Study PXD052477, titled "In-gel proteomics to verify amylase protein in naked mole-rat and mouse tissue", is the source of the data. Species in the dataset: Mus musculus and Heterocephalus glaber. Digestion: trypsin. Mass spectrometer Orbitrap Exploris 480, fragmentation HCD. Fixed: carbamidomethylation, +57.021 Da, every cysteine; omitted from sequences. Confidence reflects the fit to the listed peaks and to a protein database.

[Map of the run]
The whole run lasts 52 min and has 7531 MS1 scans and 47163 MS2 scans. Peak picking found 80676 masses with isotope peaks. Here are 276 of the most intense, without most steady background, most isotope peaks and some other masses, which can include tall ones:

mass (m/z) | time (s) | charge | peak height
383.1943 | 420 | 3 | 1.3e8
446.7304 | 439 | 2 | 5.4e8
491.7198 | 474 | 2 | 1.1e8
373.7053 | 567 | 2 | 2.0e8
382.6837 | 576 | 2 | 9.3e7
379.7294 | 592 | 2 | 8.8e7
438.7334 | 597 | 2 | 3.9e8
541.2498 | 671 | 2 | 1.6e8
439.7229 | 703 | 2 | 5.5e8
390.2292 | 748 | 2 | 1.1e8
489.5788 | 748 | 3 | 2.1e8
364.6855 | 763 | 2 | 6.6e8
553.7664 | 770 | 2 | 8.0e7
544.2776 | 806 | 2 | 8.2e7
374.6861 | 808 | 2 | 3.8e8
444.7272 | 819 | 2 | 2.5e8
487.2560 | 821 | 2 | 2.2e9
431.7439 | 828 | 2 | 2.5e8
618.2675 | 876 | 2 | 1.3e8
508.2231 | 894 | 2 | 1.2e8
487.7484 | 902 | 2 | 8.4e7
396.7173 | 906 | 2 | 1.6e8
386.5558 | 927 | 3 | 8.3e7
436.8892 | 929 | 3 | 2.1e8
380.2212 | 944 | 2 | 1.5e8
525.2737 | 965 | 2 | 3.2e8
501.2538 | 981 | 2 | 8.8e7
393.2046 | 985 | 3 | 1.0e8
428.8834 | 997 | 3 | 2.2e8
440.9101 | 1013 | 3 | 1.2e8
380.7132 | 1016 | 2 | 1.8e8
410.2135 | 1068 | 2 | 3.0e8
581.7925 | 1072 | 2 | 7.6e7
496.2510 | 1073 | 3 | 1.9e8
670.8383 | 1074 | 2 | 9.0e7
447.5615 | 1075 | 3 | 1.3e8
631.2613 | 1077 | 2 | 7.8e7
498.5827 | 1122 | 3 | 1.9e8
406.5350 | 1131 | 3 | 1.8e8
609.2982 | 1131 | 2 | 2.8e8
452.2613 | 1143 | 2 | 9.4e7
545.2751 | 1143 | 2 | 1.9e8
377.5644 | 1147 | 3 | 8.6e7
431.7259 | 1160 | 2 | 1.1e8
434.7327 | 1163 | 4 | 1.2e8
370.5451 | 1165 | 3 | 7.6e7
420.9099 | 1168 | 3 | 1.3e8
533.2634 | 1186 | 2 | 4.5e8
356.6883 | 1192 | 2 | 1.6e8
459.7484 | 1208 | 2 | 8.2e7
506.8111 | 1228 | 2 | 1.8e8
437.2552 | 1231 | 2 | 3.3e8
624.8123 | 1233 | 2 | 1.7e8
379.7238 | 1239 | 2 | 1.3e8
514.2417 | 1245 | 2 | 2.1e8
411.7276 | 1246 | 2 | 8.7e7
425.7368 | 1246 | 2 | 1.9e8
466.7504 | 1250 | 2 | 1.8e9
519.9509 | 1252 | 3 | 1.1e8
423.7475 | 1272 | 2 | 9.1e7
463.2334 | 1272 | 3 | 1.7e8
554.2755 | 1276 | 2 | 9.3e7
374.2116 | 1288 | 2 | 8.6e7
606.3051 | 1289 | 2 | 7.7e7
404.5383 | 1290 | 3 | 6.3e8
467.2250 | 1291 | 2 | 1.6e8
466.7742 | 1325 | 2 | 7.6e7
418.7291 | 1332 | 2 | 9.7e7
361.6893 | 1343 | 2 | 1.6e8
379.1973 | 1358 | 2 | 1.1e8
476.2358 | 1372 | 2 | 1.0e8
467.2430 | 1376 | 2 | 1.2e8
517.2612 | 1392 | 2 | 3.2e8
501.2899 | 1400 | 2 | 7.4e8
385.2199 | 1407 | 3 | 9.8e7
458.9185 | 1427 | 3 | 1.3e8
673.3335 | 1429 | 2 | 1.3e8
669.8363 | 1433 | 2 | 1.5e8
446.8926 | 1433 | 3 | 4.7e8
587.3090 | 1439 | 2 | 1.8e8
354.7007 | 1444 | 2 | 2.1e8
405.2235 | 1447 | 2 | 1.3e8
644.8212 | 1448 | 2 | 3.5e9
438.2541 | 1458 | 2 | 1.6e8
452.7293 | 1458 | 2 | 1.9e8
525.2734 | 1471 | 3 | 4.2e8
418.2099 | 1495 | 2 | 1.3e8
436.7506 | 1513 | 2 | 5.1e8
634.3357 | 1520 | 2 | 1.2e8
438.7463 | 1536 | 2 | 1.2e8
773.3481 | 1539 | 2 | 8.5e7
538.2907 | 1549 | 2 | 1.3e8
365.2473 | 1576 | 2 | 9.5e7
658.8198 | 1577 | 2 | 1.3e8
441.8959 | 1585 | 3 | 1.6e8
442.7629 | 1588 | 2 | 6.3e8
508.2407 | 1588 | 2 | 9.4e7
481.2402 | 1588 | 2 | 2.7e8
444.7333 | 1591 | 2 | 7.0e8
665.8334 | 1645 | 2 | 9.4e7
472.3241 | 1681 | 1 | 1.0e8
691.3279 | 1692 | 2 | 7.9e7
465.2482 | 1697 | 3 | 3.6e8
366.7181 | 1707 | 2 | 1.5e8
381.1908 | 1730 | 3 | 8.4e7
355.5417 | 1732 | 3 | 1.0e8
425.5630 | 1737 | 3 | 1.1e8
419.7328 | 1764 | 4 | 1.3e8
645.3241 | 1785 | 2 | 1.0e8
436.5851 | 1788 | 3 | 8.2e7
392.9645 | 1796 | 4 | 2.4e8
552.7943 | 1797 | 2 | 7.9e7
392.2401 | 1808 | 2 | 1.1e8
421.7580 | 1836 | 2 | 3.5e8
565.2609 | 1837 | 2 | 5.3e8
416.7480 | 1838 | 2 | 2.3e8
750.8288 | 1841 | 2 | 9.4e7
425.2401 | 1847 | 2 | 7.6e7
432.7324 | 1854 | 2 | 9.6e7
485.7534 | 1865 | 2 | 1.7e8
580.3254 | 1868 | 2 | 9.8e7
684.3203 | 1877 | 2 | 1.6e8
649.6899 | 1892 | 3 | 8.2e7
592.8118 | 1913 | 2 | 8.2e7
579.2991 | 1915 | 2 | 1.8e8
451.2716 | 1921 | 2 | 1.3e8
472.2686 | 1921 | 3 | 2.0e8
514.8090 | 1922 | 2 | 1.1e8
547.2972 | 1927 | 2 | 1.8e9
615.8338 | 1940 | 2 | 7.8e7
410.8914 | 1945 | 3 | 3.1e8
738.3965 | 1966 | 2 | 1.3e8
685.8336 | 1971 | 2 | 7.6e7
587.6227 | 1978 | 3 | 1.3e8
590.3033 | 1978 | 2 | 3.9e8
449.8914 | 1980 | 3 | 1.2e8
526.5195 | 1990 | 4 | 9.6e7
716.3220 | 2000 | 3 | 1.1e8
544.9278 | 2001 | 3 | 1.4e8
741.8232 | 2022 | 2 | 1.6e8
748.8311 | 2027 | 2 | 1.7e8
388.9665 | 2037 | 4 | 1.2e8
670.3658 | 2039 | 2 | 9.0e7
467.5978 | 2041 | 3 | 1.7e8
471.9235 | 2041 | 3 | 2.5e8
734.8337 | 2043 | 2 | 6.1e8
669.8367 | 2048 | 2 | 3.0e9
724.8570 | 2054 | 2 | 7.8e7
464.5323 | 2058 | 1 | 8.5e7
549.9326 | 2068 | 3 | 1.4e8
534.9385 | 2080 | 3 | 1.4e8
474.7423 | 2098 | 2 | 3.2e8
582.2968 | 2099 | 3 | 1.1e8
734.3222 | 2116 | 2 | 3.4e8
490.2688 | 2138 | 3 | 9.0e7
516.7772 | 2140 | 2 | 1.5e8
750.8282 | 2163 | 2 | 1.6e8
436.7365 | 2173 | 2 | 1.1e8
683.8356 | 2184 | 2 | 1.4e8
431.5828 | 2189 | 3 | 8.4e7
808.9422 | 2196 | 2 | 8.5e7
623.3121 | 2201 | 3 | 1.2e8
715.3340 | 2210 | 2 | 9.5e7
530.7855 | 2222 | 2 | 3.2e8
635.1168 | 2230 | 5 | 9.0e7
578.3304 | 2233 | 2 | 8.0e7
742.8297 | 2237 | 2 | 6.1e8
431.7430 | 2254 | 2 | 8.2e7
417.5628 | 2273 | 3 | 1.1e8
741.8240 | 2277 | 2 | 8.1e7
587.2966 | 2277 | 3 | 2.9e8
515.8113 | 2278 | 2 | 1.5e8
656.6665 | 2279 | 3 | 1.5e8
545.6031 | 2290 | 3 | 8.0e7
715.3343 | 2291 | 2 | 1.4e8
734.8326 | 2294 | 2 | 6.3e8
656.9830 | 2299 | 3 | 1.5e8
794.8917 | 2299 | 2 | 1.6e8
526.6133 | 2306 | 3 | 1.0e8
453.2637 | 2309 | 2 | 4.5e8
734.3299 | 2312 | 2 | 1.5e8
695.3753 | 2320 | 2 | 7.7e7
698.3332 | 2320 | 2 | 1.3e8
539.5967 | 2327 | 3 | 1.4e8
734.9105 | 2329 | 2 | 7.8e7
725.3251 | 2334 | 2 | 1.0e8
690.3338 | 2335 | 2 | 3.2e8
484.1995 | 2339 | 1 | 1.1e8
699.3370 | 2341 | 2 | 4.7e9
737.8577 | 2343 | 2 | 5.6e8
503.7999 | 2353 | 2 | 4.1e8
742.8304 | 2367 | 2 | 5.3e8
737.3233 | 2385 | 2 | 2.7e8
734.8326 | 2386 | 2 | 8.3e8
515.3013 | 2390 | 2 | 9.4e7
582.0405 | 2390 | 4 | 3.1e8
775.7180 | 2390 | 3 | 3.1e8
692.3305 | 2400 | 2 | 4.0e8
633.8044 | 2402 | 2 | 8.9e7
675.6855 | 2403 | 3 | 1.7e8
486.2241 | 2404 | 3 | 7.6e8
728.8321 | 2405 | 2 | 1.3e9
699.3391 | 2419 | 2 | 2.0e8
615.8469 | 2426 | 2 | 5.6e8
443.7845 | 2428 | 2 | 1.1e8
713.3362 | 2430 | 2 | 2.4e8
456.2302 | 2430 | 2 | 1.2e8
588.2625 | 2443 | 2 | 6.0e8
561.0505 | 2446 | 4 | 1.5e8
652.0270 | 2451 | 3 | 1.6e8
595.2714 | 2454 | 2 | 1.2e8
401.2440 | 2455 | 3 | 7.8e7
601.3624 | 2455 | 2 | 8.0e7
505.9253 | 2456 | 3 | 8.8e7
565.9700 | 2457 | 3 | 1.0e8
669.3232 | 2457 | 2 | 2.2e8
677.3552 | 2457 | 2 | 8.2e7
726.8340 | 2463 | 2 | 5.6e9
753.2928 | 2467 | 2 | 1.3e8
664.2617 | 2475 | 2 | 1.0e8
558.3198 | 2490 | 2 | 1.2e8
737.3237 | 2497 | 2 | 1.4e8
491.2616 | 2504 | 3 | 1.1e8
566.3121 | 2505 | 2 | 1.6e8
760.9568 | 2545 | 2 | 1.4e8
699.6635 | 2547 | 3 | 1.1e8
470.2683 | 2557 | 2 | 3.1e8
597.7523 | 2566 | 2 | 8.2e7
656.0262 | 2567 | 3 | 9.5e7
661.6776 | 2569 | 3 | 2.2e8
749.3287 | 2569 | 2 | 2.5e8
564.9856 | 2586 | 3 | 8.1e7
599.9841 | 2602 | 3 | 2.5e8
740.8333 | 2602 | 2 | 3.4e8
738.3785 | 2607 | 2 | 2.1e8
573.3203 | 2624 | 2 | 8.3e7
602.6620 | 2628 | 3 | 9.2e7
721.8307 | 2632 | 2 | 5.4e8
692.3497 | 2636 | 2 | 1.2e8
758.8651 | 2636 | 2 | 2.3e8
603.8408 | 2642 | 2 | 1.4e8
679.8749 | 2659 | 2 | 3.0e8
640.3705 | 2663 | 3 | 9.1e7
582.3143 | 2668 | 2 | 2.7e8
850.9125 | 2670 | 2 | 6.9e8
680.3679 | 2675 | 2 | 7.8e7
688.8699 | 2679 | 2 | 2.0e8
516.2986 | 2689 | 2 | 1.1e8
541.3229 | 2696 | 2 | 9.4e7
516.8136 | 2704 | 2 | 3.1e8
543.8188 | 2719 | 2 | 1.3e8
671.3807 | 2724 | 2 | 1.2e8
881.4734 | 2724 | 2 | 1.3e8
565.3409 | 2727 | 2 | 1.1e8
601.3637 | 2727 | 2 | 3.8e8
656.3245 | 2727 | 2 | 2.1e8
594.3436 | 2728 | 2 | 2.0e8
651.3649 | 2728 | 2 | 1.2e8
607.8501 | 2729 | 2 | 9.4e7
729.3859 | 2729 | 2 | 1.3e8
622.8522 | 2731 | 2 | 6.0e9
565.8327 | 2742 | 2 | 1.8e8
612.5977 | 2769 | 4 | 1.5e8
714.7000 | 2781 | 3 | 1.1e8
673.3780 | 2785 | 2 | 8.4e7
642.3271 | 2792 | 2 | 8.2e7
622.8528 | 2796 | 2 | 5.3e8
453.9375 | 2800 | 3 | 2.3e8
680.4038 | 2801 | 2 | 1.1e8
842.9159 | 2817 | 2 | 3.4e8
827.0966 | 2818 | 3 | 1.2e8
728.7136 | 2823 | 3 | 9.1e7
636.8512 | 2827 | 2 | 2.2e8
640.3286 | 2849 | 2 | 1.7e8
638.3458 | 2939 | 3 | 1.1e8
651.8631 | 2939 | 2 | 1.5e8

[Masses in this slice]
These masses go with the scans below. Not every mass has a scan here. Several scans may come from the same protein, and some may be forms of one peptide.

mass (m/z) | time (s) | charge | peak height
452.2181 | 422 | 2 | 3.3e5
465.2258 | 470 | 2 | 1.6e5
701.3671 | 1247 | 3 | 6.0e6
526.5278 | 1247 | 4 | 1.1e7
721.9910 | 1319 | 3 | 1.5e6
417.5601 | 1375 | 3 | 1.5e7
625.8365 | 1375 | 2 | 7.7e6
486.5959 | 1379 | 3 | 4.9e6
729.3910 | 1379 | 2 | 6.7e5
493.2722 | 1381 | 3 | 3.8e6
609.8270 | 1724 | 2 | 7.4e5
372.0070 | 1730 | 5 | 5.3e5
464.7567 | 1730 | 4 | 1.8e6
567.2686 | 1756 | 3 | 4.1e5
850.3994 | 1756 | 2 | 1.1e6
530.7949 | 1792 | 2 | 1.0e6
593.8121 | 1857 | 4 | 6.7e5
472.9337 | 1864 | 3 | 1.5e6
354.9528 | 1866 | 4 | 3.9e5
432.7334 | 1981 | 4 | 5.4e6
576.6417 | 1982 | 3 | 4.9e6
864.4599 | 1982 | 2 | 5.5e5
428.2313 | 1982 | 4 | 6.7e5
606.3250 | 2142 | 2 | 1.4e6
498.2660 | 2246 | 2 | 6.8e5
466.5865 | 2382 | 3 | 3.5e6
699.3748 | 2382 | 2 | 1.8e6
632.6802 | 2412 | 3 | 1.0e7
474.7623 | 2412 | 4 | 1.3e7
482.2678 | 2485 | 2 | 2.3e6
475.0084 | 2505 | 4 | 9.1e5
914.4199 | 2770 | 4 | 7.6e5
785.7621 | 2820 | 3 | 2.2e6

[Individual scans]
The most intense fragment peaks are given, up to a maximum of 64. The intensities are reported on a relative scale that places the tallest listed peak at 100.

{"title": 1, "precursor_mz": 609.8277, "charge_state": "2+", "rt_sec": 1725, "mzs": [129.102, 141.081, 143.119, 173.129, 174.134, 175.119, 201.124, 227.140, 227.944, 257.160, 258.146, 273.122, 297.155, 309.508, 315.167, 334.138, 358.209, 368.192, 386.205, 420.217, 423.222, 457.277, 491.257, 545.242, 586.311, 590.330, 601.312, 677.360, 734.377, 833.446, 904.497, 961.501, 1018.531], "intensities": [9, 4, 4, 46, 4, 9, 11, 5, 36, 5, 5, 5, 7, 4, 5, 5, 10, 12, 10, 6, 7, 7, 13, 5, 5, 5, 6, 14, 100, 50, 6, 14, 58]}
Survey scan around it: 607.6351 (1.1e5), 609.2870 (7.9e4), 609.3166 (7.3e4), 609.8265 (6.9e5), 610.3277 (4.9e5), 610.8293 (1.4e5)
Call: SLGGAVGSVASGTR (99%)
From: E3 ubiquitin-protein ligase ZNRF2 (Znrf2, A0AAX6NY54, Heterocephalus glaber)
Identified fragments:
- a2, 173.13
- y1, 175.12
- b2, 201.12
- b3, 258.15
- b4-H2O, 297.16
- b4, 315.17
- a5, 358.21
- b5-H2O, 368.19
- b5, 386.21
- y4, 420.22
- y5, 491.26
- y6, 590.33
- precursor-NH3^2, 601.31
- y7, 677.36
- y8, 734.38
- y9, 833.45
- y10, 904.50
- y11, 961.50
- y12, 1018.53

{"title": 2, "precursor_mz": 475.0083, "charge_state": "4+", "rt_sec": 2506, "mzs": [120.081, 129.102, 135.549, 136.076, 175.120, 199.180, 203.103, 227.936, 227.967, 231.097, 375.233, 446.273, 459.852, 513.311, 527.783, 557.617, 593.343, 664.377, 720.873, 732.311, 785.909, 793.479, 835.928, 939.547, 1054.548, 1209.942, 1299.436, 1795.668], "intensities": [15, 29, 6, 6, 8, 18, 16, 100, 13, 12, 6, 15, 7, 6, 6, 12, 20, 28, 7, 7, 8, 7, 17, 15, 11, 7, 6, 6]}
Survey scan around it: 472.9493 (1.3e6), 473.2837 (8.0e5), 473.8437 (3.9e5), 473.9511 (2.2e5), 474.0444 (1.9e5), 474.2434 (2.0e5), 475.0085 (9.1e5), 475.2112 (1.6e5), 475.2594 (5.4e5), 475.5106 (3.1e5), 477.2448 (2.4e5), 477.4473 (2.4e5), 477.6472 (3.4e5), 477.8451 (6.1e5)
Call: IITEEEKN(deam)FKAFASLR (95%)
From: 60S ribosomal protein L13 (RPL13, G5API3, Heterocephalus glaber)
Identified fragments:
- imm. F, 120.08
- y1, 175.12
- a2, 199.18
- int TE-CO, 203.10
- int TE, 231.10
- y3, 375.23
- y4, 446.27
- y9^2, 527.78
- y14^3, 557.62
- y5, 593.34
- y6, 664.38
- y12^2, 720.87
- y14^2, 835.93
- y8, 939.55
- y9, 1054.55

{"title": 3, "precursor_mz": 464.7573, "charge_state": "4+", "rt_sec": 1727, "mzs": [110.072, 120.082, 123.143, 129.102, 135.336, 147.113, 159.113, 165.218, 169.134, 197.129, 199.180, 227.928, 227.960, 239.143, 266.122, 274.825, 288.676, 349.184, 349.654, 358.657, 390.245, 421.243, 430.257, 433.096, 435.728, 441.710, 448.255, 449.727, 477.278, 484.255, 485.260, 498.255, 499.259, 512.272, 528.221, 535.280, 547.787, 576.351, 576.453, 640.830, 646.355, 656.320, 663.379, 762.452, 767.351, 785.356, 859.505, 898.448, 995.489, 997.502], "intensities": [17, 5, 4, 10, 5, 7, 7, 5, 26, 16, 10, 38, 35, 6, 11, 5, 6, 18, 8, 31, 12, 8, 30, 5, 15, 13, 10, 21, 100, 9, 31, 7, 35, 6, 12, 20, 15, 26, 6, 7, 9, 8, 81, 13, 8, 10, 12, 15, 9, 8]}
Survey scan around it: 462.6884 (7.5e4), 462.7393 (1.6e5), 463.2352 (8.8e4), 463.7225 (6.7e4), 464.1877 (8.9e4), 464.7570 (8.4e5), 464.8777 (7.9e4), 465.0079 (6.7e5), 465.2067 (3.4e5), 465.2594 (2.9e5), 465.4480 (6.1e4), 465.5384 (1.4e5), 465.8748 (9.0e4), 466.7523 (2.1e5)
Call: AGHFDKEIVPVSVSSRK (99%)
From: Acetyl-CoA acetyltransferase, cytosolic (ACAT2, A0A0P6K240, Heterocephalus glaber)
Identified fragments:
- imm. H, 110.07
- imm. F, 120.08
- y1-H2O, 129.10
- y1, 147.11
- int VP-CO, 169.13
- int VP, 197.13
- y4^2, 239.14
- b3, 266.12
- y5^2, 288.68
- y3, 390.25
- y8-H2O^2, 421.24
- y8^2, 430.26
- b8^2, 449.73
- y4, 477.28
- b9^2, 499.26
- b5, 528.22
- b10^2, 547.79
- y5, 576.35
- b12^2, 640.83
- y6-NH3, 646.36
- b6, 656.32
- y6, 663.38
- y7, 762.45
- b7-H2O, 767.35
- b7, 785.36
- y8, 859.51
- b8, 898.45
- b9, 997.50

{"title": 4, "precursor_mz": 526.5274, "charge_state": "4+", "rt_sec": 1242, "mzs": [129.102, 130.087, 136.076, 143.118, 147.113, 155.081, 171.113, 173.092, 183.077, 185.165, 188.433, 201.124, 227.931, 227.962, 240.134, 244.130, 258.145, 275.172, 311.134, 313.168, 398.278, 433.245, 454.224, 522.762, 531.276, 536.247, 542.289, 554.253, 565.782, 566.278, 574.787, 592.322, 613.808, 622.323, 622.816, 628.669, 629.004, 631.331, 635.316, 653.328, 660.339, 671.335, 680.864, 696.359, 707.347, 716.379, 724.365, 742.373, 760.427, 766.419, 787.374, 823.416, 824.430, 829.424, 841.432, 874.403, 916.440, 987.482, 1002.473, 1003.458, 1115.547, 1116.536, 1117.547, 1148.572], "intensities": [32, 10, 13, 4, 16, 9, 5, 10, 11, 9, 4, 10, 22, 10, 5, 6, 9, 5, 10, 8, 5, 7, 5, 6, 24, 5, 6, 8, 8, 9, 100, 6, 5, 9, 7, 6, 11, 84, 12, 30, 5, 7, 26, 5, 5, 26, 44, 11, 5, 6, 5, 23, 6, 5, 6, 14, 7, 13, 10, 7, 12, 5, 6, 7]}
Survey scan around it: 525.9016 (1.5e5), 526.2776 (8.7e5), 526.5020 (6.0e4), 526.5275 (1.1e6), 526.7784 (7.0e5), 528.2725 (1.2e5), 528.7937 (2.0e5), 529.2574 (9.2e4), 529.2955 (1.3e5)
Call: EAQDKVAVLSQNRTESAQK as its M+1 isotope (90%)
From: Acetyl-CoA acetyltransferase, cytosolic (ACAT2, A0A0P6K240, Heterocephalus glaber)
Identified fragments:
- y1-H2O, 129.10
- y1-NH3, 130.09
- int VA-CO, 143.12
- y1, 147.11
- int VA, 171.11
- a2, 173.09
- b2-H2O, 183.08
- int LS, 201.12
- int DK, 244.13
- y2-NH3, 258.15
- y2, 275.17
- b3-H2O, 311.13
- int KVAV, 398.28
- y4, 433.25
- y9-NH3^2, 522.76
- y9^2, 531.28
- b5-H2O, 554.25
- y10-H2O^2, 565.78
- y10-NH3^2, 566.28
- y10^2, 574.79
- y11-H2O^2, 622.32
- y11-NH3^2, 622.82
- y11^2, 631.33
- b6-H2O, 653.33
- b6, 671.34
- y12^2, 680.86
- y13^2, 716.38
- b7-H2O, 724.37
- b7, 742.37
- b8-NH3, 824.43
- b8, 841.43
- y8-NH3, 916.44
- y10, 1148.57

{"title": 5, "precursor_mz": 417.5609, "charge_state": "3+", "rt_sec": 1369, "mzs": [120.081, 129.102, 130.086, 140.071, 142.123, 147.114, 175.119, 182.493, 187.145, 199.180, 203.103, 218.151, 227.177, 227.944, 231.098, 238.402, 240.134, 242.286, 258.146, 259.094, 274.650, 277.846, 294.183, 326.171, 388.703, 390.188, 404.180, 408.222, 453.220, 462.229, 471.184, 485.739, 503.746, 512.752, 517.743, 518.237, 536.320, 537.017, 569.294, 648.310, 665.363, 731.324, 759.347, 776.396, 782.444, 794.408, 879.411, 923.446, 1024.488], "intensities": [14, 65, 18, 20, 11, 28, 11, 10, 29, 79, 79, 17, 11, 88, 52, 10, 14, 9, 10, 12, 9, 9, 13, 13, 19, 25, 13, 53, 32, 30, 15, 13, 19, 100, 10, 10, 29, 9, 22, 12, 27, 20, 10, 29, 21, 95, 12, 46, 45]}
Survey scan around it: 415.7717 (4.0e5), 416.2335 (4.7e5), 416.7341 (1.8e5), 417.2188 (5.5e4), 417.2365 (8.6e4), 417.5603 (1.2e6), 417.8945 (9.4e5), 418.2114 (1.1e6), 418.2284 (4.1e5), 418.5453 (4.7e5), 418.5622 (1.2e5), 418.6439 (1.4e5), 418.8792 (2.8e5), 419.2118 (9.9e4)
Call: IITEEEKNFK (99%)
From: 60S ribosomal protein L13 (RPL13, G5API3, Heterocephalus glaber)
Identified fragments:
- imm. F, 120.08
- y1-H2O, 129.10
- y1-NH3, 130.09
- y1, 147.11
- a2, 199.18
- int TE-CO, 203.10
- b2, 227.18
- int TE, 231.10
- int EK-H2O, 240.13
- int EK, 258.15
- int EE, 259.09
- y2, 294.18
- y6-H2O^2, 388.70
- y3, 408.22
- y7-H2O^2, 453.22
- y7^2, 462.23
- y8-H2O^2, 503.75
- y8^2, 512.75
- y4, 536.32
- y9^2, 569.29
- y5, 665.36
- y6-H2O, 776.40
- y6, 794.41
- y7, 923.45
- y8, 1024.49

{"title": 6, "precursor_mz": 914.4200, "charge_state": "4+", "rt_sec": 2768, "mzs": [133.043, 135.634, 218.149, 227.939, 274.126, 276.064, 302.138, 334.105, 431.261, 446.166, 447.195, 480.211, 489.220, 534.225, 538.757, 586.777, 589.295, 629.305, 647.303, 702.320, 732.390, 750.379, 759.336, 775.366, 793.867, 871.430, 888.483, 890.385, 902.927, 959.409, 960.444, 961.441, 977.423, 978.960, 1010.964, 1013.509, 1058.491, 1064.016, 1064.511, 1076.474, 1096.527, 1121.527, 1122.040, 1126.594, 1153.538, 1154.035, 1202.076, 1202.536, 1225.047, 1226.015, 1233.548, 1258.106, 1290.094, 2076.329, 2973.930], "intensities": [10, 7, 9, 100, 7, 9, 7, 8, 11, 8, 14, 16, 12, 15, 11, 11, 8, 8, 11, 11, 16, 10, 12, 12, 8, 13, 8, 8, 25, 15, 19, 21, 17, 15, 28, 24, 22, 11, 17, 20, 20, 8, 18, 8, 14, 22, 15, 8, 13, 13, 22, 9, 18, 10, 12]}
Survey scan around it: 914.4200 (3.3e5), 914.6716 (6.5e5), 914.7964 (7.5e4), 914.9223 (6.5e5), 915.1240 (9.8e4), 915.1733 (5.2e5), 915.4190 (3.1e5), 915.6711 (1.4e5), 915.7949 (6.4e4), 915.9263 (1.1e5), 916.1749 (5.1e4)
Call: IGEM(ox)SLQDSVLCDGLTDAFHNYHM(ox)GVTAENVAK (99%)
From: Acetyl-CoA acetyltransferase, cytosolic (ACAT2, A0A0P6K240, Heterocephalus glaber)
Identified fragments:
- imm. C(cam), 133.04
- y2, 218.15
- int CD, 276.06
- int DSV, 302.14
- int GEM(ox), 334.11
- y4, 431.26
- b4, 447.20
- b5, 534.23
- b6-H2O, 629.31
- b6, 647.30
- y7, 732.39
- b7, 775.37
- y14^2, 793.87
- y9, 888.48
- b8, 890.39
- y16^2, 902.93
- b9-H2O, 959.41
- y17^2, 960.44
- b9, 977.42
- y18-CH4SO^2, 978.96
- y18^2, 1010.96
- b10-H2O, 1058.49
- b10, 1076.47
- y21-CH4SO^2, 1121.53
- y21^2, 1153.54
- y21^2 isotope, 1154.04
- y22-NH3^2, 1225.05
- y22^2, 1233.55
- y23^2, 1290.09

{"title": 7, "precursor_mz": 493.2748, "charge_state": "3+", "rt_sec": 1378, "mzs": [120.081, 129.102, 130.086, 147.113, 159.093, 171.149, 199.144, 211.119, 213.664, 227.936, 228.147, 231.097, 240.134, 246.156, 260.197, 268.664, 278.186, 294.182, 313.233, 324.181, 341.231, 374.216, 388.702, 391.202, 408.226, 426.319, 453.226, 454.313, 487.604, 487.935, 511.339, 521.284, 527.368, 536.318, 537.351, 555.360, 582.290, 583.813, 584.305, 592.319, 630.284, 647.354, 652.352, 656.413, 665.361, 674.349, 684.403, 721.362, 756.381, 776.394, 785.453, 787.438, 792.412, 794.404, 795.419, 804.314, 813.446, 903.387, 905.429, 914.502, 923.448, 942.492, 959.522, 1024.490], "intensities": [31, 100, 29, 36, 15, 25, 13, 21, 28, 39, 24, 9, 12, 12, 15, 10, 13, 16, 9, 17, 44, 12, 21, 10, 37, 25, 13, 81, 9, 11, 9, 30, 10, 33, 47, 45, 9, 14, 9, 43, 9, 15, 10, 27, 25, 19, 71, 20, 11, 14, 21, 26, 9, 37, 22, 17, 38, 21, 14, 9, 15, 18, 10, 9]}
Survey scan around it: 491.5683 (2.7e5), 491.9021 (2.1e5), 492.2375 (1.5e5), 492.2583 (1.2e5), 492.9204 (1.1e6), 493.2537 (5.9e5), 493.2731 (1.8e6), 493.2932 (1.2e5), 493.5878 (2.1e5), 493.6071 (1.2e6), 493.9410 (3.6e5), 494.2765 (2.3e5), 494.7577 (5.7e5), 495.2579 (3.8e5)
Against scan 5, the neutral mass is about 227.14 Da heavier. Shared peaks include that scan's y1, y2, y3, y4, y5, y6, y7 and y8. Shifted by that mass: that scan's b2 to 454.31 (b4 here).
Call: ARIITEEEKNFK (99%)
From: 60S ribosomal protein L13 (RPL13, G5API3, Heterocephalus glaber)
Identified fragments:
- imm. F, 120.08
- y1-H2O, 129.10
- y1-NH3, 130.09
- y1, 147.11
- b2-NH3, 211.12
- b2, 228.15
- int TE, 231.10
- y4^2, 268.66
- b5^2, 278.19
- y2, 294.18
- a3, 313.23
- y5-H2O^2, 324.18
- b3, 341.23
- y6-H2O^2, 388.70
- y3-NH3, 391.20
- y3, 408.23
- a4, 426.32
- y7-H2O^2, 453.23
- b4, 454.31
- a5, 527.37
- y4, 536.32
- b5-H2O, 537.35
- b5, 555.36
- b10-H2O^2, 583.81
- b10-NH3^2, 584.31
- y5-H2O, 647.35
- a6, 656.41
- y5, 665.36
- b6, 684.40
- y6-H2O, 776.39
- a7, 785.45
- y6, 794.40
- b7, 813.45
- y7-H2O, 905.43
- a8, 914.50
- y7, 923.45
- b8, 942.49
- y8, 1024.49

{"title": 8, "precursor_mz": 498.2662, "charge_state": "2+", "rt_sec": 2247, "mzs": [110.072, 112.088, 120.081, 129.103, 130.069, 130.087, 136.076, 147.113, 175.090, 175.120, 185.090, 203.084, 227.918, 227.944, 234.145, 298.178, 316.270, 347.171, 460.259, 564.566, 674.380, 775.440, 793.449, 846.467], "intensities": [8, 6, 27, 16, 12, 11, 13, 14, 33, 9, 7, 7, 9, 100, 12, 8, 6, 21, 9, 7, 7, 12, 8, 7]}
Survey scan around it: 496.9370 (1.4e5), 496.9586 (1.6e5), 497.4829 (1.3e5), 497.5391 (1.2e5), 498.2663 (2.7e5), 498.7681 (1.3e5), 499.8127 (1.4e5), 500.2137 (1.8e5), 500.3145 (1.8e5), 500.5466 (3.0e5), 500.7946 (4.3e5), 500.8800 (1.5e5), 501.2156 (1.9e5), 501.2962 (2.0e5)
Call: unassigned

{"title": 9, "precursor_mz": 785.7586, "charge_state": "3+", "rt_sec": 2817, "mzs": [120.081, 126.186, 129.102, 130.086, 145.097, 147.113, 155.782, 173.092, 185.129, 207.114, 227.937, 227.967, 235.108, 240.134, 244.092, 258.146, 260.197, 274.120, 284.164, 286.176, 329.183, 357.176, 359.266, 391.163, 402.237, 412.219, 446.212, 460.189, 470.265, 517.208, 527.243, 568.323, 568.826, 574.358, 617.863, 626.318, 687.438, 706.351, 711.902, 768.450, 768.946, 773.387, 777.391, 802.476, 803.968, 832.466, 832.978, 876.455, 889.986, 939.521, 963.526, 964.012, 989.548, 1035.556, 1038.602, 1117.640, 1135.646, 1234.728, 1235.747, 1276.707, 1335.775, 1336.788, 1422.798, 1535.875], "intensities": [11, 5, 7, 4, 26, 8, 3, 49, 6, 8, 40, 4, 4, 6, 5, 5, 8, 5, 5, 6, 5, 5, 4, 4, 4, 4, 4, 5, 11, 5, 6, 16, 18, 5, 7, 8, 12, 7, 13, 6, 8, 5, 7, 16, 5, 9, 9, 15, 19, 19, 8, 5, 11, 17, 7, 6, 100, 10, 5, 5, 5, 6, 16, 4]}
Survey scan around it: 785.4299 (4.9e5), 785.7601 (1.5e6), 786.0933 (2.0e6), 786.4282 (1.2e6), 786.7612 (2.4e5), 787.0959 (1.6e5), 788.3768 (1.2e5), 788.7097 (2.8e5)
Call: TAIGSFN(deam)GALSTVPVHDLGSAVIK (98%)
From: Acetyl-CoA acetyltransferase, cytosolic (ACAT2, A0A0P6K240, Heterocephalus glaber)
Identified fragments:
- imm. F, 120.08
- y1-H2O, 129.10
- y1-NH3, 130.09
- a2, 145.10
- y1, 147.11
- b2, 173.09
- int AI, 185.13
- int SF-CO, 207.11
- int SF, 235.11
- int IGS-H2O, 240.13
- int N(deam)GA, 244.09
- int IGS, 258.15
- y2, 260.20
- b3, 286.18
- int AIGS, 329.18
- int N(deam)GAL, 357.18
- y3, 359.27
- int FN(deam)GA, 391.16
- b5-H2O, 412.22
- y9^2, 470.27
- y11^2, 568.32
- y11^2 isotope, 568.83
- y6, 574.36
- y12^2, 617.86
- y7, 687.44
- y14^2, 711.90
- y15^2, 768.45
- y15^2 isotope, 768.95
- b16^2, 777.39
- y8, 802.48
- y16^2, 803.97
- y17^2, 832.47
- y18^2, 889.99
- y9, 939.52
- y19^2, 963.53
- y21^2, 1035.56
- y10, 1038.60
- y11-H2O, 1117.64
- y11, 1135.65
- y12, 1234.73
- y13, 1335.78
- y13 isotope, 1336.79
- y14, 1422.80
- y15, 1535.88

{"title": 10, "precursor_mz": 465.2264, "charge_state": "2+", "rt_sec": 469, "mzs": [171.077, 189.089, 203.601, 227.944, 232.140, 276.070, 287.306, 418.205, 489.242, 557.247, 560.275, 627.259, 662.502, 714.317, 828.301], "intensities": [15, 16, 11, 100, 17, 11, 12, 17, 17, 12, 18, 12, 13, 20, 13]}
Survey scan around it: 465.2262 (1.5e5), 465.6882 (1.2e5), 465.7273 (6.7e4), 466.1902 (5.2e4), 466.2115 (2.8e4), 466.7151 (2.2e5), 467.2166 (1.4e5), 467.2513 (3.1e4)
Call: QSGPAAAN(deam)GR (90%)
From: E3 ubiquitin-protein ligase ZNRF2 (Znrf2, A0AAX6NY54, Heterocephalus glaber)
Identified fragments:
- y2, 232.14
- y4, 418.21
- y5, 489.24
- y6, 560.28

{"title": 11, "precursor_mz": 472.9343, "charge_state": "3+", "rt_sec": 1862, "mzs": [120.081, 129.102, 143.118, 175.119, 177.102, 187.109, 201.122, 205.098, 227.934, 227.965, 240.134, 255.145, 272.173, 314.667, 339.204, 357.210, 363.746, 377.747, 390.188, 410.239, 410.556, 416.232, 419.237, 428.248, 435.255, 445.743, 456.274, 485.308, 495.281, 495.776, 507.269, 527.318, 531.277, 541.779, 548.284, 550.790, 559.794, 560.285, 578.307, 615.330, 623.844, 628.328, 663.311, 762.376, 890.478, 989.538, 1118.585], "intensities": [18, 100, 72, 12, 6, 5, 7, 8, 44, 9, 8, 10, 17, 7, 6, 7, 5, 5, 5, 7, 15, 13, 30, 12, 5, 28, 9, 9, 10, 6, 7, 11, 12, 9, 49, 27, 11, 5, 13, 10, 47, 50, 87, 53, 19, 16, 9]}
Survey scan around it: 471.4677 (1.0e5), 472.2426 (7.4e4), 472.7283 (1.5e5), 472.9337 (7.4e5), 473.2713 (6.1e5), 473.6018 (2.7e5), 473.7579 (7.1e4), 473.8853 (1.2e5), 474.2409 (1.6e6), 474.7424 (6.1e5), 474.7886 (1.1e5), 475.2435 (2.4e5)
Call: GLKEVKVDEFPR (99%)
From: Acetyl-CoA acetyltransferase, cytosolic (ACAT2, A0A0P6K240, Heterocephalus glaber)
Identified fragments:
- imm. F, 120.08
- a2, 143.12
- y1, 175.12
- y2-NH3, 255.15
- y2, 272.17
- b7^2, 377.75
- b4-H2O, 410.24
- y10^3, 416.23
- y3, 419.24
- b4, 428.25
- b8^2, 435.26
- y7^2, 445.74
- int KEVK, 485.31
- y8^2, 495.28
- b5, 527.32
- y4, 548.28
- y9-H2O^2, 550.79
- y9^2, 559.79
- y10-NH3^2, 615.33
- y10^2, 623.84
- y5, 663.31
- y6, 762.38
- y7, 890.48
- y8, 989.54
- y9, 1118.59

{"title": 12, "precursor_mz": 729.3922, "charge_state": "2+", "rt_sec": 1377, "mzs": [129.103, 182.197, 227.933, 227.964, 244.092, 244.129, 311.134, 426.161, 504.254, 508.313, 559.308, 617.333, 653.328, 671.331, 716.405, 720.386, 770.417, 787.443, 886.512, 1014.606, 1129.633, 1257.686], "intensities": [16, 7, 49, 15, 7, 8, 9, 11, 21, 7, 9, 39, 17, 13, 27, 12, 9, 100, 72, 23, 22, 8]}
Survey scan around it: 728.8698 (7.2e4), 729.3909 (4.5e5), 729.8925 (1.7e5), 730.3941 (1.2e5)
Call: EAQDKVAVLSQNR (99%)
From: Acetyl-CoA acetyltransferase, cytosolic (ACAT2, A0A0P6K240, Heterocephalus glaber)
Identified fragments:
- int QD, 244.09
- int DK, 244.13
- b3-H2O, 311.13
- b4-H2O, 426.16
- y4, 504.25
- y5, 617.33
- b6-H2O, 653.33
- b6, 671.33
- y6, 716.41
- precursor-H2O^2, 720.39
- y7-NH3, 770.42
- y7, 787.44
- y8, 886.51
- y9, 1014.61
- y10, 1129.63
- y11, 1257.69

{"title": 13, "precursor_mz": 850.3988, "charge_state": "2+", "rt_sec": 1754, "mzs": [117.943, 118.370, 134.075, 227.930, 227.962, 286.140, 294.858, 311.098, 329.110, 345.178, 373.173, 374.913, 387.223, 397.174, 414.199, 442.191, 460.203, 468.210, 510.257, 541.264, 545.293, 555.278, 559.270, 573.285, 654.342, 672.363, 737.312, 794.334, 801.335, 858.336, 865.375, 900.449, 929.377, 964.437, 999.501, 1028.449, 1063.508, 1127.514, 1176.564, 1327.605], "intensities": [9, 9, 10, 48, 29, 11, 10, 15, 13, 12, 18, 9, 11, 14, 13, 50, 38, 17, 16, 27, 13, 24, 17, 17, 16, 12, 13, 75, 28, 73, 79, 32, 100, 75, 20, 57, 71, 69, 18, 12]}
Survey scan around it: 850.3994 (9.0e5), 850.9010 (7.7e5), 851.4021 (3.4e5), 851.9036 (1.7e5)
Call: IGDSSIVVAGGM(ox)ESM(ox)SK (99%)
From: Acetyl-CoA acetyltransferase, cytosolic (ACAT2, A0A0P6K240, Heterocephalus glaber)
Identified fragments:
- b3, 286.14
- a4, 345.18
- b4, 373.17
- int SSIV, 387.22
- b5-H2O, 442.19
- b5, 460.20
- y4, 468.21
- a6, 545.29
- b6-H2O, 555.28
- b6, 573.29
- b7-H2O, 654.34
- b7, 672.36
- y7-CH4SO, 737.31
- y8-CH4SO, 794.33
- y8, 858.34
- y9-CH4SO, 865.38
- y9, 929.38
- y10-CH4SO, 964.44
- y10, 1028.45
- y11-CH4SO, 1063.51
- y11, 1127.51
- y13, 1327.61

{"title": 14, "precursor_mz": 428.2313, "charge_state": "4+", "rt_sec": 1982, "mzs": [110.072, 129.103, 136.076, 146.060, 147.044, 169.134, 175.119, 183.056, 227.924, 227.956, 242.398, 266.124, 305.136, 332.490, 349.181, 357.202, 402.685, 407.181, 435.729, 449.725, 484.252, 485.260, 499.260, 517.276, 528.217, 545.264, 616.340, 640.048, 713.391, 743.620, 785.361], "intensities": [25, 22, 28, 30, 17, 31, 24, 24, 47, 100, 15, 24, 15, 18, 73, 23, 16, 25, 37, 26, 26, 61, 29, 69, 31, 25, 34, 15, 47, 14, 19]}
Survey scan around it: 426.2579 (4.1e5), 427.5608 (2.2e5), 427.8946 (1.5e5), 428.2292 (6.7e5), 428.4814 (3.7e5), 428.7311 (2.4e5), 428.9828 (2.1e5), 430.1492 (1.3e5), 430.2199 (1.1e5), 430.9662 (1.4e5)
Against scan 3, the neutral mass is about 146.10 Da lighter. Shared peaks include that scan's b3, b5, b7, b8^2 and b9^2. Shifted by that mass, divided by the ion's charge: scan 3's y6 to 517.28 (y5 here), y7 to 616.34 (y6 here), y8 to 713.39 (y7 here), y8^2 to 357.20 (y7^2 here).
Call: AGHFDKEIVPVS(-h2o)VSSR (85%); alternatively other (15%)
From: Acetyl-CoA acetyltransferase, cytosolic (ACAT2, A0A0P6K240, Heterocephalus glaber)
Identified fragments:
- imm. H, 110.07
- y1, 175.12
- b3, 266.12
- y3, 349.18
- y7^2, 357.20
- b8^2, 449.73
- b9^2, 499.26
- y5, 517.28
- b5, 528.22
- y6, 616.34
- y7, 713.39
- b7, 785.36

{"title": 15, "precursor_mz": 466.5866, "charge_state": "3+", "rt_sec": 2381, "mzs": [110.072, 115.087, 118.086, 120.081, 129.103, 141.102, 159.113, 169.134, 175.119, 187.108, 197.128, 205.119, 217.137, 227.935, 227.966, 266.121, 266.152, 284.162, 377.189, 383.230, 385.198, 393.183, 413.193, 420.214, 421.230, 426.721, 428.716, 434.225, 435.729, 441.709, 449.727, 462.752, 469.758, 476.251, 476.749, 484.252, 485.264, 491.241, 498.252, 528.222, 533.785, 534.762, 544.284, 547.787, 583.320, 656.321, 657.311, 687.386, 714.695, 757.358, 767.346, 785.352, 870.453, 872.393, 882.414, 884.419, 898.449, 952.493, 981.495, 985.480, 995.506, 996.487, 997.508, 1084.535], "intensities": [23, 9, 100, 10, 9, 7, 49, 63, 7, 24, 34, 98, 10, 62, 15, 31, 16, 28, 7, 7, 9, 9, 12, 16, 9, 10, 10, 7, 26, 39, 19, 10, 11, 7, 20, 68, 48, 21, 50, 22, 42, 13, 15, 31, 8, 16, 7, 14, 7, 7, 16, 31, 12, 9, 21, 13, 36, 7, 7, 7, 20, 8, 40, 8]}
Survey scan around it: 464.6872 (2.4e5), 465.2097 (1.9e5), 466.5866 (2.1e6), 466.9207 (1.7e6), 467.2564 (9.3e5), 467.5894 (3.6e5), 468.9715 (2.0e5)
Compared with scan 3, the neutral mass is about 458.26 Da lighter. The peaks in common include that scan's b3, b5, b6, b7, b8, b8^2, b9 and b10^2. Shifted by that mass: scan 3's y5 to 118.09 (y1 here), y6 to 205.12 (y2 here).
Call: AGHFDKEIVPVSV (99%)
From: Acetyl-CoA acetyltransferase, cytosolic (ACAT2, A0A0P6K240, Heterocephalus glaber)
Identified fragments:
- imm. H, 110.07
- y1, 118.09
- imm. F, 120.08
- y2-H2O, 187.11
- y2, 205.12
- b3, 266.12
- int PVS-H2O, 266.15
- int PVS, 284.16
- y4-H2O, 383.23
- a4, 385.20
- b7^2, 393.18
- b4, 413.19
- b8^2, 449.73
- b5, 528.22
- b10^2, 547.79
- b6, 656.32
- b7-H2O, 767.35
- b7, 785.35
- a8, 870.45
- b8, 898.45
- b9, 997.51

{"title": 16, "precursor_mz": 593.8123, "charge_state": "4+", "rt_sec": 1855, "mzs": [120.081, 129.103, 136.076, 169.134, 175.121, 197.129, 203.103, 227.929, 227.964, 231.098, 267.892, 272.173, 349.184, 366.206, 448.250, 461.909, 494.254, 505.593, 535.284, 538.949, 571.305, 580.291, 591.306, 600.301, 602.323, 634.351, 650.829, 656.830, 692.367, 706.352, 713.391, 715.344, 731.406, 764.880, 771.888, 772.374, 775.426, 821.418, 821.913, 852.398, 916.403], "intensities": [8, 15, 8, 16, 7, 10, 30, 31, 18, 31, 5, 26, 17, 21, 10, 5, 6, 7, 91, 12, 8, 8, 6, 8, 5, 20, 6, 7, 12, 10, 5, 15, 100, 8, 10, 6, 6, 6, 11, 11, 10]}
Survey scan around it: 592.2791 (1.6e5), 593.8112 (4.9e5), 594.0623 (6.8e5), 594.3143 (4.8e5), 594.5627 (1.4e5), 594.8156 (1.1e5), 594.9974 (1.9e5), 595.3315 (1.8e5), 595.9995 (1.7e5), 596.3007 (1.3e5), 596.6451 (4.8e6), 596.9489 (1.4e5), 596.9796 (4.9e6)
Call: TESAQKAGHFDKEIVPVSVSSR (90%)
From: Acetyl-CoA acetyltransferase, cytosolic (ACAT2, A0A0P6K240, Heterocephalus glaber)
Identified fragments:
- imm. F, 120.08
- int VP-CO, 169.13
- y1, 175.12
- int VP, 197.13
- a2, 203.10
- b2, 231.10
- y3, 349.18
- y7^2, 366.21
- y4, 448.25
- y5, 535.28
- b16^3, 580.29
- y6, 634.35
- b12^2, 650.83
- y7-H2O, 713.39
- b13^2, 715.34
- y7, 731.41
- b14^2, 771.89
- b15^2, 821.42
- b15^2 isotope, 821.91

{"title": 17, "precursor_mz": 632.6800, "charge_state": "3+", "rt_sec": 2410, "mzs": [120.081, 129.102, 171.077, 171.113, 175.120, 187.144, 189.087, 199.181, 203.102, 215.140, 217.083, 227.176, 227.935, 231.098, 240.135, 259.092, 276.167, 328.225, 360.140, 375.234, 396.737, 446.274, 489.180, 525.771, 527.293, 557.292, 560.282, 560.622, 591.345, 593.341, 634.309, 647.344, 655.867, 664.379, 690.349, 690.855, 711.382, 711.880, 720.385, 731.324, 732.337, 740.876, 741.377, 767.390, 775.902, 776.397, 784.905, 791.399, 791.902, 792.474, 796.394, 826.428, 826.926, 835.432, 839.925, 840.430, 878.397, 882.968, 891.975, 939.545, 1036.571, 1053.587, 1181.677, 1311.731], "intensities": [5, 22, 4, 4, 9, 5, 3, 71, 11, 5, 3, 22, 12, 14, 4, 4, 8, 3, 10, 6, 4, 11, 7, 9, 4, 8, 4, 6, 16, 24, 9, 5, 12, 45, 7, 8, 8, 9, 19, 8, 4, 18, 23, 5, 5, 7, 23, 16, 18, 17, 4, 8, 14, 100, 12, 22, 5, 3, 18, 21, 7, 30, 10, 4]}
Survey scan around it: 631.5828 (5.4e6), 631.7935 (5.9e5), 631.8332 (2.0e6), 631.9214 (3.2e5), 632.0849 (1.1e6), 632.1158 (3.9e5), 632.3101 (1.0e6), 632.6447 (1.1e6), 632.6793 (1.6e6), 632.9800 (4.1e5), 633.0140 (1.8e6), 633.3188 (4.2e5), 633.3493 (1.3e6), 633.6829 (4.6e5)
Relative to scan 2, the neutral mass is about 0.99 Da lighter. The peaks in common include scan 2's y1, y3, y4, y5, y6 and y8. Moved by the same mass, divided by the ion's charge: scan 2's y9^2 to 527.29, y12^2 to 720.39, y14^2 to 835.43, y14^3 to 557.29.
Call: IITEEEKNFKAFASLR (99%)
From: 60S ribosomal protein L13 (RPL13, G5API3, Heterocephalus glaber)
Identified fragments:
- imm. F, 120.08
- y1, 175.12
- int IT-CO, 187.14
- a2, 199.18
- int TE-CO, 203.10
- int IT, 215.14
- b2, 227.18
- int TE, 231.10
- int EE, 259.09
- b3, 328.23
- int TEE, 360.14
- y3, 375.23
- y7^2, 396.74
- y4, 446.27
- int TEEE, 489.18
- y9^2, 527.29
- y14^3, 557.29
- y10^2, 591.35
- y5, 593.34
- y6-NH3, 647.34
- y11^2, 655.87
- y6, 664.38
- y12-H2O^2, 711.38
- y12-NH3^2, 711.88
- y12^2, 720.39
- y13-H2O^2, 775.90
- y13-NH3^2, 776.40
- y13^2, 784.91
- y7, 792.47
- b14-NH3^2, 796.39
- b7-NH3, 826.43
- y14-NH3^2, 826.93
- y14^2, 835.43
- y15-H2O^2, 882.97
- y15^2, 891.98
- y8, 939.55
- y9-NH3, 1036.57
- y9, 1053.59
- y10, 1181.68

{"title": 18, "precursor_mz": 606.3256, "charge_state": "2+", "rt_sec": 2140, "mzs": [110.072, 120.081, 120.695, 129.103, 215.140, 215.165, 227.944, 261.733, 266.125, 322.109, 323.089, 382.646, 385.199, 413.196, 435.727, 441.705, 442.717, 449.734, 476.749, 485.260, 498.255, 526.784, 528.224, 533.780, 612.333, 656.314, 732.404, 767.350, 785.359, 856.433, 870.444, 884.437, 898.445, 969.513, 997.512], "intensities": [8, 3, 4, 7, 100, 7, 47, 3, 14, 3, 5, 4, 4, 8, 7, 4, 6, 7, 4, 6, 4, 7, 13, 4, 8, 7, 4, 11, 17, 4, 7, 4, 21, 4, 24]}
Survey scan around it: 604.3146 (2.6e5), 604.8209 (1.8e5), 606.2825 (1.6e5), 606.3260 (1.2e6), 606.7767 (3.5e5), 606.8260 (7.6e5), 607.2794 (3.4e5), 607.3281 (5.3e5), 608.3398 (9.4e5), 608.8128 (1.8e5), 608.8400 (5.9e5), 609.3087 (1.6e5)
Compared with scan 15, this peptide measures about 186.10 Da lighter. The peaks in common include that scan's b3, b4, b5, b6, b7, b8 and b9.
Call: AGHFDKEIVPV (99%)
From: Acetyl-CoA acetyltransferase, cytosolic (ACAT2, A0A0P6K240, Heterocephalus glaber)
Identified fragments:
- imm. H, 110.07
- imm. F, 120.08
- y2, 215.14
- b3, 266.13
- a4, 385.20
- b4, 413.20
- b5, 528.22
- y9-NH3^2, 533.78
- b6, 656.31
- b7-H2O, 767.35
- b7, 785.36
- a8, 870.44
- b8, 898.45
- a9, 969.51
- b9, 997.51

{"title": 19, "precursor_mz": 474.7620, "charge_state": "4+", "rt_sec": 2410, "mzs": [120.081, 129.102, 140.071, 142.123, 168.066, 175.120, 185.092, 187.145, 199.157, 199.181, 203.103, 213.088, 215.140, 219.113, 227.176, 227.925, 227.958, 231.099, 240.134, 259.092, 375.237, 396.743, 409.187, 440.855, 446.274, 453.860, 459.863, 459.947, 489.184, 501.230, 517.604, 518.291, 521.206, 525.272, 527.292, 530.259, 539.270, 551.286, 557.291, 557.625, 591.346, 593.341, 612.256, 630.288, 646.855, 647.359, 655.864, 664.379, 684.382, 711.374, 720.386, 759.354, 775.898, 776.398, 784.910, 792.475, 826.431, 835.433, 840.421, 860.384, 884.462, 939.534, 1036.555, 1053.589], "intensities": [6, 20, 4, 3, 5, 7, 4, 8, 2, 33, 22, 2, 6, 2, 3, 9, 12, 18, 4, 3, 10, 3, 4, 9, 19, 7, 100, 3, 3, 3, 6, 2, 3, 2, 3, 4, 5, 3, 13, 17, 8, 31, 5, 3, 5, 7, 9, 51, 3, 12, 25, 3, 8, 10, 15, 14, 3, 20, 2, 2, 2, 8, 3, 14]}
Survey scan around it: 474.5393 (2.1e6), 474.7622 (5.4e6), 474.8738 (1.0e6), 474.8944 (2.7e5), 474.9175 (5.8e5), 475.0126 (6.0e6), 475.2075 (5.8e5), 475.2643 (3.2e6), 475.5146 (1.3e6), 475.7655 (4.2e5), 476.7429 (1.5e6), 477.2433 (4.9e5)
The same neutral mass as scan 17, at another charge and at about the same time. The peaks in common include scan 17's y9, y9^2, y10^2, y11^2, y12^2, y13^2, y14^2 and y14^3.
Call: IITEEEKNFKAFASLR (99%)
From: 60S ribosomal protein L13 (RPL13, G5API3, Heterocephalus glaber)
Identified fragments:
- imm. F, 120.08
- y1, 175.12
- int IT-CO, 187.15
- a2, 199.18
- int TE-CO, 203.10
- int TE-H2O, 213.09
- int IT, 215.14
- int AF, 219.11
- b2, 227.18
- int TE, 231.10
- int EE, 259.09
- y3, 375.24
- y7^2, 396.74
- y4, 446.27
- int TEEE, 489.18
- int EEKN, 501.23
- y9-H2O^2, 518.29
- y9^2, 527.29
- y14^3, 557.29
- y14^3 isotope, 557.63
- y10^2, 591.35
- y5, 593.34
- y11-H2O^2, 646.86
- y6-NH3, 647.36
- y11^2, 655.86
- y6, 664.38
- y12^2, 720.39
- y13-H2O^2, 775.90
- y13-NH3^2, 776.40
- y13^2, 784.91
- y7, 792.48
- b7-NH3, 826.43
- y14^2, 835.43
- y8, 939.53
- y9-NH3, 1036.56
- y9, 1053.59

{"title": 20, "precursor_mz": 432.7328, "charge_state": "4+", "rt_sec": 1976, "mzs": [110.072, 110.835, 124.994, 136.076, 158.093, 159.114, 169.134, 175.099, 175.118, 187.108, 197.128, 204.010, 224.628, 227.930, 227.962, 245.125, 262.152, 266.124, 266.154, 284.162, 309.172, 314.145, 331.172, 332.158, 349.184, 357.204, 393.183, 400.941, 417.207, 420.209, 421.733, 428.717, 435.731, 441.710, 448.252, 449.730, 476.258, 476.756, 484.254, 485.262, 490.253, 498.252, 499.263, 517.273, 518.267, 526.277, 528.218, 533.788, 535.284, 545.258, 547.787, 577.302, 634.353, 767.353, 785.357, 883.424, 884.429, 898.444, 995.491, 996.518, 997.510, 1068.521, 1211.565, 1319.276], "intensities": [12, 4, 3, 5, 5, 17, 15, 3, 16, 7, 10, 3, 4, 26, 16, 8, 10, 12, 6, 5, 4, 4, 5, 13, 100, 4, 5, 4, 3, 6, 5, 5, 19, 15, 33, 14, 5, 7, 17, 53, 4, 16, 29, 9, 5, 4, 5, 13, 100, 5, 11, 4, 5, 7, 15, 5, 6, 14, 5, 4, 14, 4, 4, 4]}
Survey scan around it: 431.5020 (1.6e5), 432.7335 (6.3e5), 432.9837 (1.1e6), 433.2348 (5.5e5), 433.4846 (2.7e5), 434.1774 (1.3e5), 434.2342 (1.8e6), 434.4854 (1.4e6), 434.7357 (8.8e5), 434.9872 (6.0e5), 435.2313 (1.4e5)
Relative to scan 14, the neutral mass is about 18.01 Da heavier. Shared peaks include that scan's b3, b5, b7, b8^2, b9^2, y1 and y3. Moved by the same mass: that scan's y5 to 535.28, y6 to 634.35.
Call: AGHFDKEIVPVSVSSR (99%)
From: Acetyl-CoA acetyltransferase, cytosolic (ACAT2, A0A0P6K240, Heterocephalus glaber)
Identified fragments:
- imm. H, 110.07
- y1-NH3, 158.09
- int VS-CO, 159.11
- int VP-CO, 169.13
- y3^2, 175.10
- y1, 175.12
- int VS, 187.11
- int VP, 197.13
- y4^2, 224.63
- y2-NH3, 245.13
- y2, 262.15
- b3, 266.12
- int PVS, 284.16
- y6-NH3^2, 309.17
- y3-H2O, 331.17
- y3-NH3, 332.16
- y3, 349.18
- y7-H2O^2, 357.20
- b7^2, 393.18
- y4, 448.25
- b8^2, 449.73
- b9-H2O^2, 490.25
- b9^2, 499.26
- y5-H2O, 517.27
- b5, 528.22
- y5, 535.28
- b10^2, 547.79
- y6, 634.35
- b7-H2O, 767.35
- b7, 785.36
- b8, 898.44
- b9, 997.51

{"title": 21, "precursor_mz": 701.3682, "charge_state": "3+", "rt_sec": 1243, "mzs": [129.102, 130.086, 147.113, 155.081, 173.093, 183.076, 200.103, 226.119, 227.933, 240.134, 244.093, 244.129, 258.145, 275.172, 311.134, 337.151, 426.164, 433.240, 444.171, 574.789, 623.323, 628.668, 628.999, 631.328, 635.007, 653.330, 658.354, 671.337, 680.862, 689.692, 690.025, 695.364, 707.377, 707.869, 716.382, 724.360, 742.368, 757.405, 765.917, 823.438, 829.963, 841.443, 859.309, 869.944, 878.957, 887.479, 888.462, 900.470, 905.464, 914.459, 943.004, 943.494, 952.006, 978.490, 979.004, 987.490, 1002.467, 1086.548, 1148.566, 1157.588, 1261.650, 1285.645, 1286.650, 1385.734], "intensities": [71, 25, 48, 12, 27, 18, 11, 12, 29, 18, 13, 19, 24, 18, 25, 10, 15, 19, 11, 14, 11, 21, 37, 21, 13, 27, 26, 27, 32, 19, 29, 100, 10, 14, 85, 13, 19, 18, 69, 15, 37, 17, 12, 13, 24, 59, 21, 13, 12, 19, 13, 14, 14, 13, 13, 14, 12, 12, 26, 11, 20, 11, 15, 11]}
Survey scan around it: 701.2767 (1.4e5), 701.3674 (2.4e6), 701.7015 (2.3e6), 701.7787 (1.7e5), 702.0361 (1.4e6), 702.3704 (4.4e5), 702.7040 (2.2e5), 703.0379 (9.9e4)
Relative to scan 12, the neutral mass is about 644.31 Da heavier. The peaks in common include scan 12's b6. Moved by the same mass: that scan's y4 to 1148.57 (y10 here), y5 to 1261.65 (y11 here).
Call: EAQDKVAVLSQNRTESAQK (99%)
From: Acetyl-CoA acetyltransferase, cytosolic (ACAT2, A0A0P6K240, Heterocephalus glaber)
Identified fragments:
- y1-H2O, 129.10
- y1-NH3, 130.09
- y1, 147.11
- a2, 173.09
- b2-H2O, 183.08
- int AQ, 200.10
- int QD, 244.09
- int DK, 244.13
- y2-NH3, 258.15
- y2, 275.17
- b3-H2O, 311.13
- b4-H2O, 426.16
- y4, 433.24
- b4, 444.17
- y10^2, 574.79
- y11^2, 631.33
- b6-H2O, 653.33
- y18^3, 658.35
- b6, 671.34
- y12^2, 680.86
- precursor-H2O^3, 695.36
- y13-H2O^2, 707.38
- y13-NH3^2, 707.87
- y13^2, 716.38
- b7-H2O, 724.36
- b7, 742.37
- y14-NH3^2, 757.41
- y14^2, 765.92
- b8-H2O, 823.44
- y15^2, 829.96
- b8, 841.44
- b16-H2O^2, 869.94
- y16^2, 887.48
- b17-H2O^2, 905.46
- b17^2, 914.46
- y17-NH3^2, 943.00
- b18^2, 978.49
- y10, 1148.57
- y11, 1261.65

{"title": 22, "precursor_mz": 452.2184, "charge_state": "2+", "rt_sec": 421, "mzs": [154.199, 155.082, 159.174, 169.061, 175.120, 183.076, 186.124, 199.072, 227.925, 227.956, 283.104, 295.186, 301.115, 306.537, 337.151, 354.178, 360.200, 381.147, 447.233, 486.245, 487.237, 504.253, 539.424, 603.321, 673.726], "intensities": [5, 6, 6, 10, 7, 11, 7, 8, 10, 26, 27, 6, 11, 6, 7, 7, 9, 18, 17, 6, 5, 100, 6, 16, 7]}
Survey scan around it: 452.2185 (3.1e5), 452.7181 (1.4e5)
Call: EGNVGSGGAR (99%)
From: E3 ubiquitin-protein ligase ZNRF2 (Znrf2, A0AAX6NY54, Heterocephalus glaber)
Identified fragments:
- b2-H2O, 169.06
- y1, 175.12
- b3-H2O, 283.10
- b3, 301.12
- y4, 360.20
- y5, 447.23
- y6-H2O, 486.25
- y6, 504.25
- y7, 603.32

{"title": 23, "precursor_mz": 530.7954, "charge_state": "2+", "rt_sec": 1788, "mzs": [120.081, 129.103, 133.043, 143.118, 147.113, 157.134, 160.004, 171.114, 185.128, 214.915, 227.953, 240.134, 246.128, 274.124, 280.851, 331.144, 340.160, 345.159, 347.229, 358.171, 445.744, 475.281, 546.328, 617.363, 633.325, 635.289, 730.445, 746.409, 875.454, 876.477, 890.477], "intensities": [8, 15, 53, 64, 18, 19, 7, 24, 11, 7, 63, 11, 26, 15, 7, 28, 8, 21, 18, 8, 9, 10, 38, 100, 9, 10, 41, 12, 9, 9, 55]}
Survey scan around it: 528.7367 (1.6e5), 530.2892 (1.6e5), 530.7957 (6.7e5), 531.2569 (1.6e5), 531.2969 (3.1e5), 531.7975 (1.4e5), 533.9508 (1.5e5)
Call: AVCLAAQSIK (99%)
From: Acetyl-CoA acetyltransferase, cytosolic (ACAT2, A0A0P6K240, Heterocephalus glaber)
Identified fragments:
- y1-H2O, 129.10
- imm. C(cam), 133.04
- a2, 143.12
- y1, 147.11
- int LA-CO, 157.13
- b2, 171.11
- int LA, 185.13
- int CL-CO, 246.13
- int CL, 274.12
- b3, 331.14
- int CLA, 345.16
- y3, 347.23
- int AAQS, 358.17
- y8^2, 445.74
- y5, 546.33
- y6, 617.36
- y7, 730.45
- y8, 890.48

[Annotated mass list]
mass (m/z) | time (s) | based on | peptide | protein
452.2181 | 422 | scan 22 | EGNVGSGGAR | Znrf2
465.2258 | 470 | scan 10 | QSGPAAAN(deam)GR | Znrf2
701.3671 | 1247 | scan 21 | EAQDKVAVLSQNRTESAQK | ACAT2
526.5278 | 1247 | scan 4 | EAQDKVAVLSQNRTESAQK as its M+1 isotope | ACAT2
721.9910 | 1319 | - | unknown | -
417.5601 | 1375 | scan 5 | IITEEEKNFK | RPL13
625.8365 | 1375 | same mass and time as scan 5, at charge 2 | IITEEEKNFK | RPL13
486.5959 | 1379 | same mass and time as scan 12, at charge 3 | EAQDKVAVLSQNR | ACAT2
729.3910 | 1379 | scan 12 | EAQDKVAVLSQNR | ACAT2
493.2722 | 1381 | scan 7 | ARIITEEEKNFK | RPL13
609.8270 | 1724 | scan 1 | SLGGAVGSVASGTR | Znrf2
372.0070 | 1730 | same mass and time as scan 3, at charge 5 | AGHFDKEIVPVSVSSRK | ACAT2
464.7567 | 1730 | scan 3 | AGHFDKEIVPVSVSSRK | ACAT2
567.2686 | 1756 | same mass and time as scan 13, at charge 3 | IGDSSIVVAGGM(ox)ESM(ox)SK | ACAT2
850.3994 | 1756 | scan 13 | IGDSSIVVAGGM(ox)ESM(ox)SK | ACAT2
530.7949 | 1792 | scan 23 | AVCLAAQSIK | ACAT2
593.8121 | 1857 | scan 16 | TESAQKAGHFDKEIVPVSVSSR | ACAT2
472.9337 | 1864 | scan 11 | GLKEVKVDEFPR | ACAT2
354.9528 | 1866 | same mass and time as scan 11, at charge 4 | GLKEVKVDEFPR | ACAT2
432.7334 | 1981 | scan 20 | AGHFDKEIVPVSVSSR | ACAT2
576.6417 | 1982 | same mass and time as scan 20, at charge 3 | AGHFDKEIVPVSVSSR | ACAT2
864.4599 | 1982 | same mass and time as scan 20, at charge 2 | AGHFDKEIVPVSVSSR | ACAT2
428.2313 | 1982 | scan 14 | AGHFDKEIVPVS(-h2o)VSSR | ACAT2
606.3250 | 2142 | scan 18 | AGHFDKEIVPV | ACAT2
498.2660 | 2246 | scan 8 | unknown | -
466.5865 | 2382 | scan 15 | AGHFDKEIVPVSV | ACAT2
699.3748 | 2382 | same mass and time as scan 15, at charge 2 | AGHFDKEIVPVSV | ACAT2
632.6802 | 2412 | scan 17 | IITEEEKNFKAFASLR | RPL13
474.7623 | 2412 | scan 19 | IITEEEKNFKAFASLR | RPL13
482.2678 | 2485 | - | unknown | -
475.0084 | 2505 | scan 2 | IITEEEKN(deam)FKAFASLR | RPL13
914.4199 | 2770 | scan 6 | IGEM(ox)SLQDSVLCDGLTDAFHNYHM(ox)GVTAENVAK | ACAT2
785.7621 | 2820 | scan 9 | TAIGSFN(deam)GALSTVPVHDLGSAVIK | ACAT2

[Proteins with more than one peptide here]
- Scans 1, 10 and 22: 3 peptides of E3 ubiquitin-protein ligase ZNRF2 (Znrf2, A0AAX6NY54, Heterocephalus glaber). These scans cover residues 5-14, 32-41 and 76-89 of its 231 residues.
- Scans 2, 5, 7, 17 and 19: 3 peptides of 60S ribosomal protein L13 (RPL13, G5API3, Heterocephalus glaber). These scans cover residues 166-183 of its 211 residues.
- Scans 3, 4, 6, 9, 11, 12, 13, 14, 15, 16, 18, 20, 21 and 23: 12 peptides of Acetyl-CoA acetyltransferase, cytosolic (ACAT2, A0A0P6K240, Heterocephalus glaber). These scans cover residues 16-39, 98-124, 137-169 and 176-223 of its 397 residues.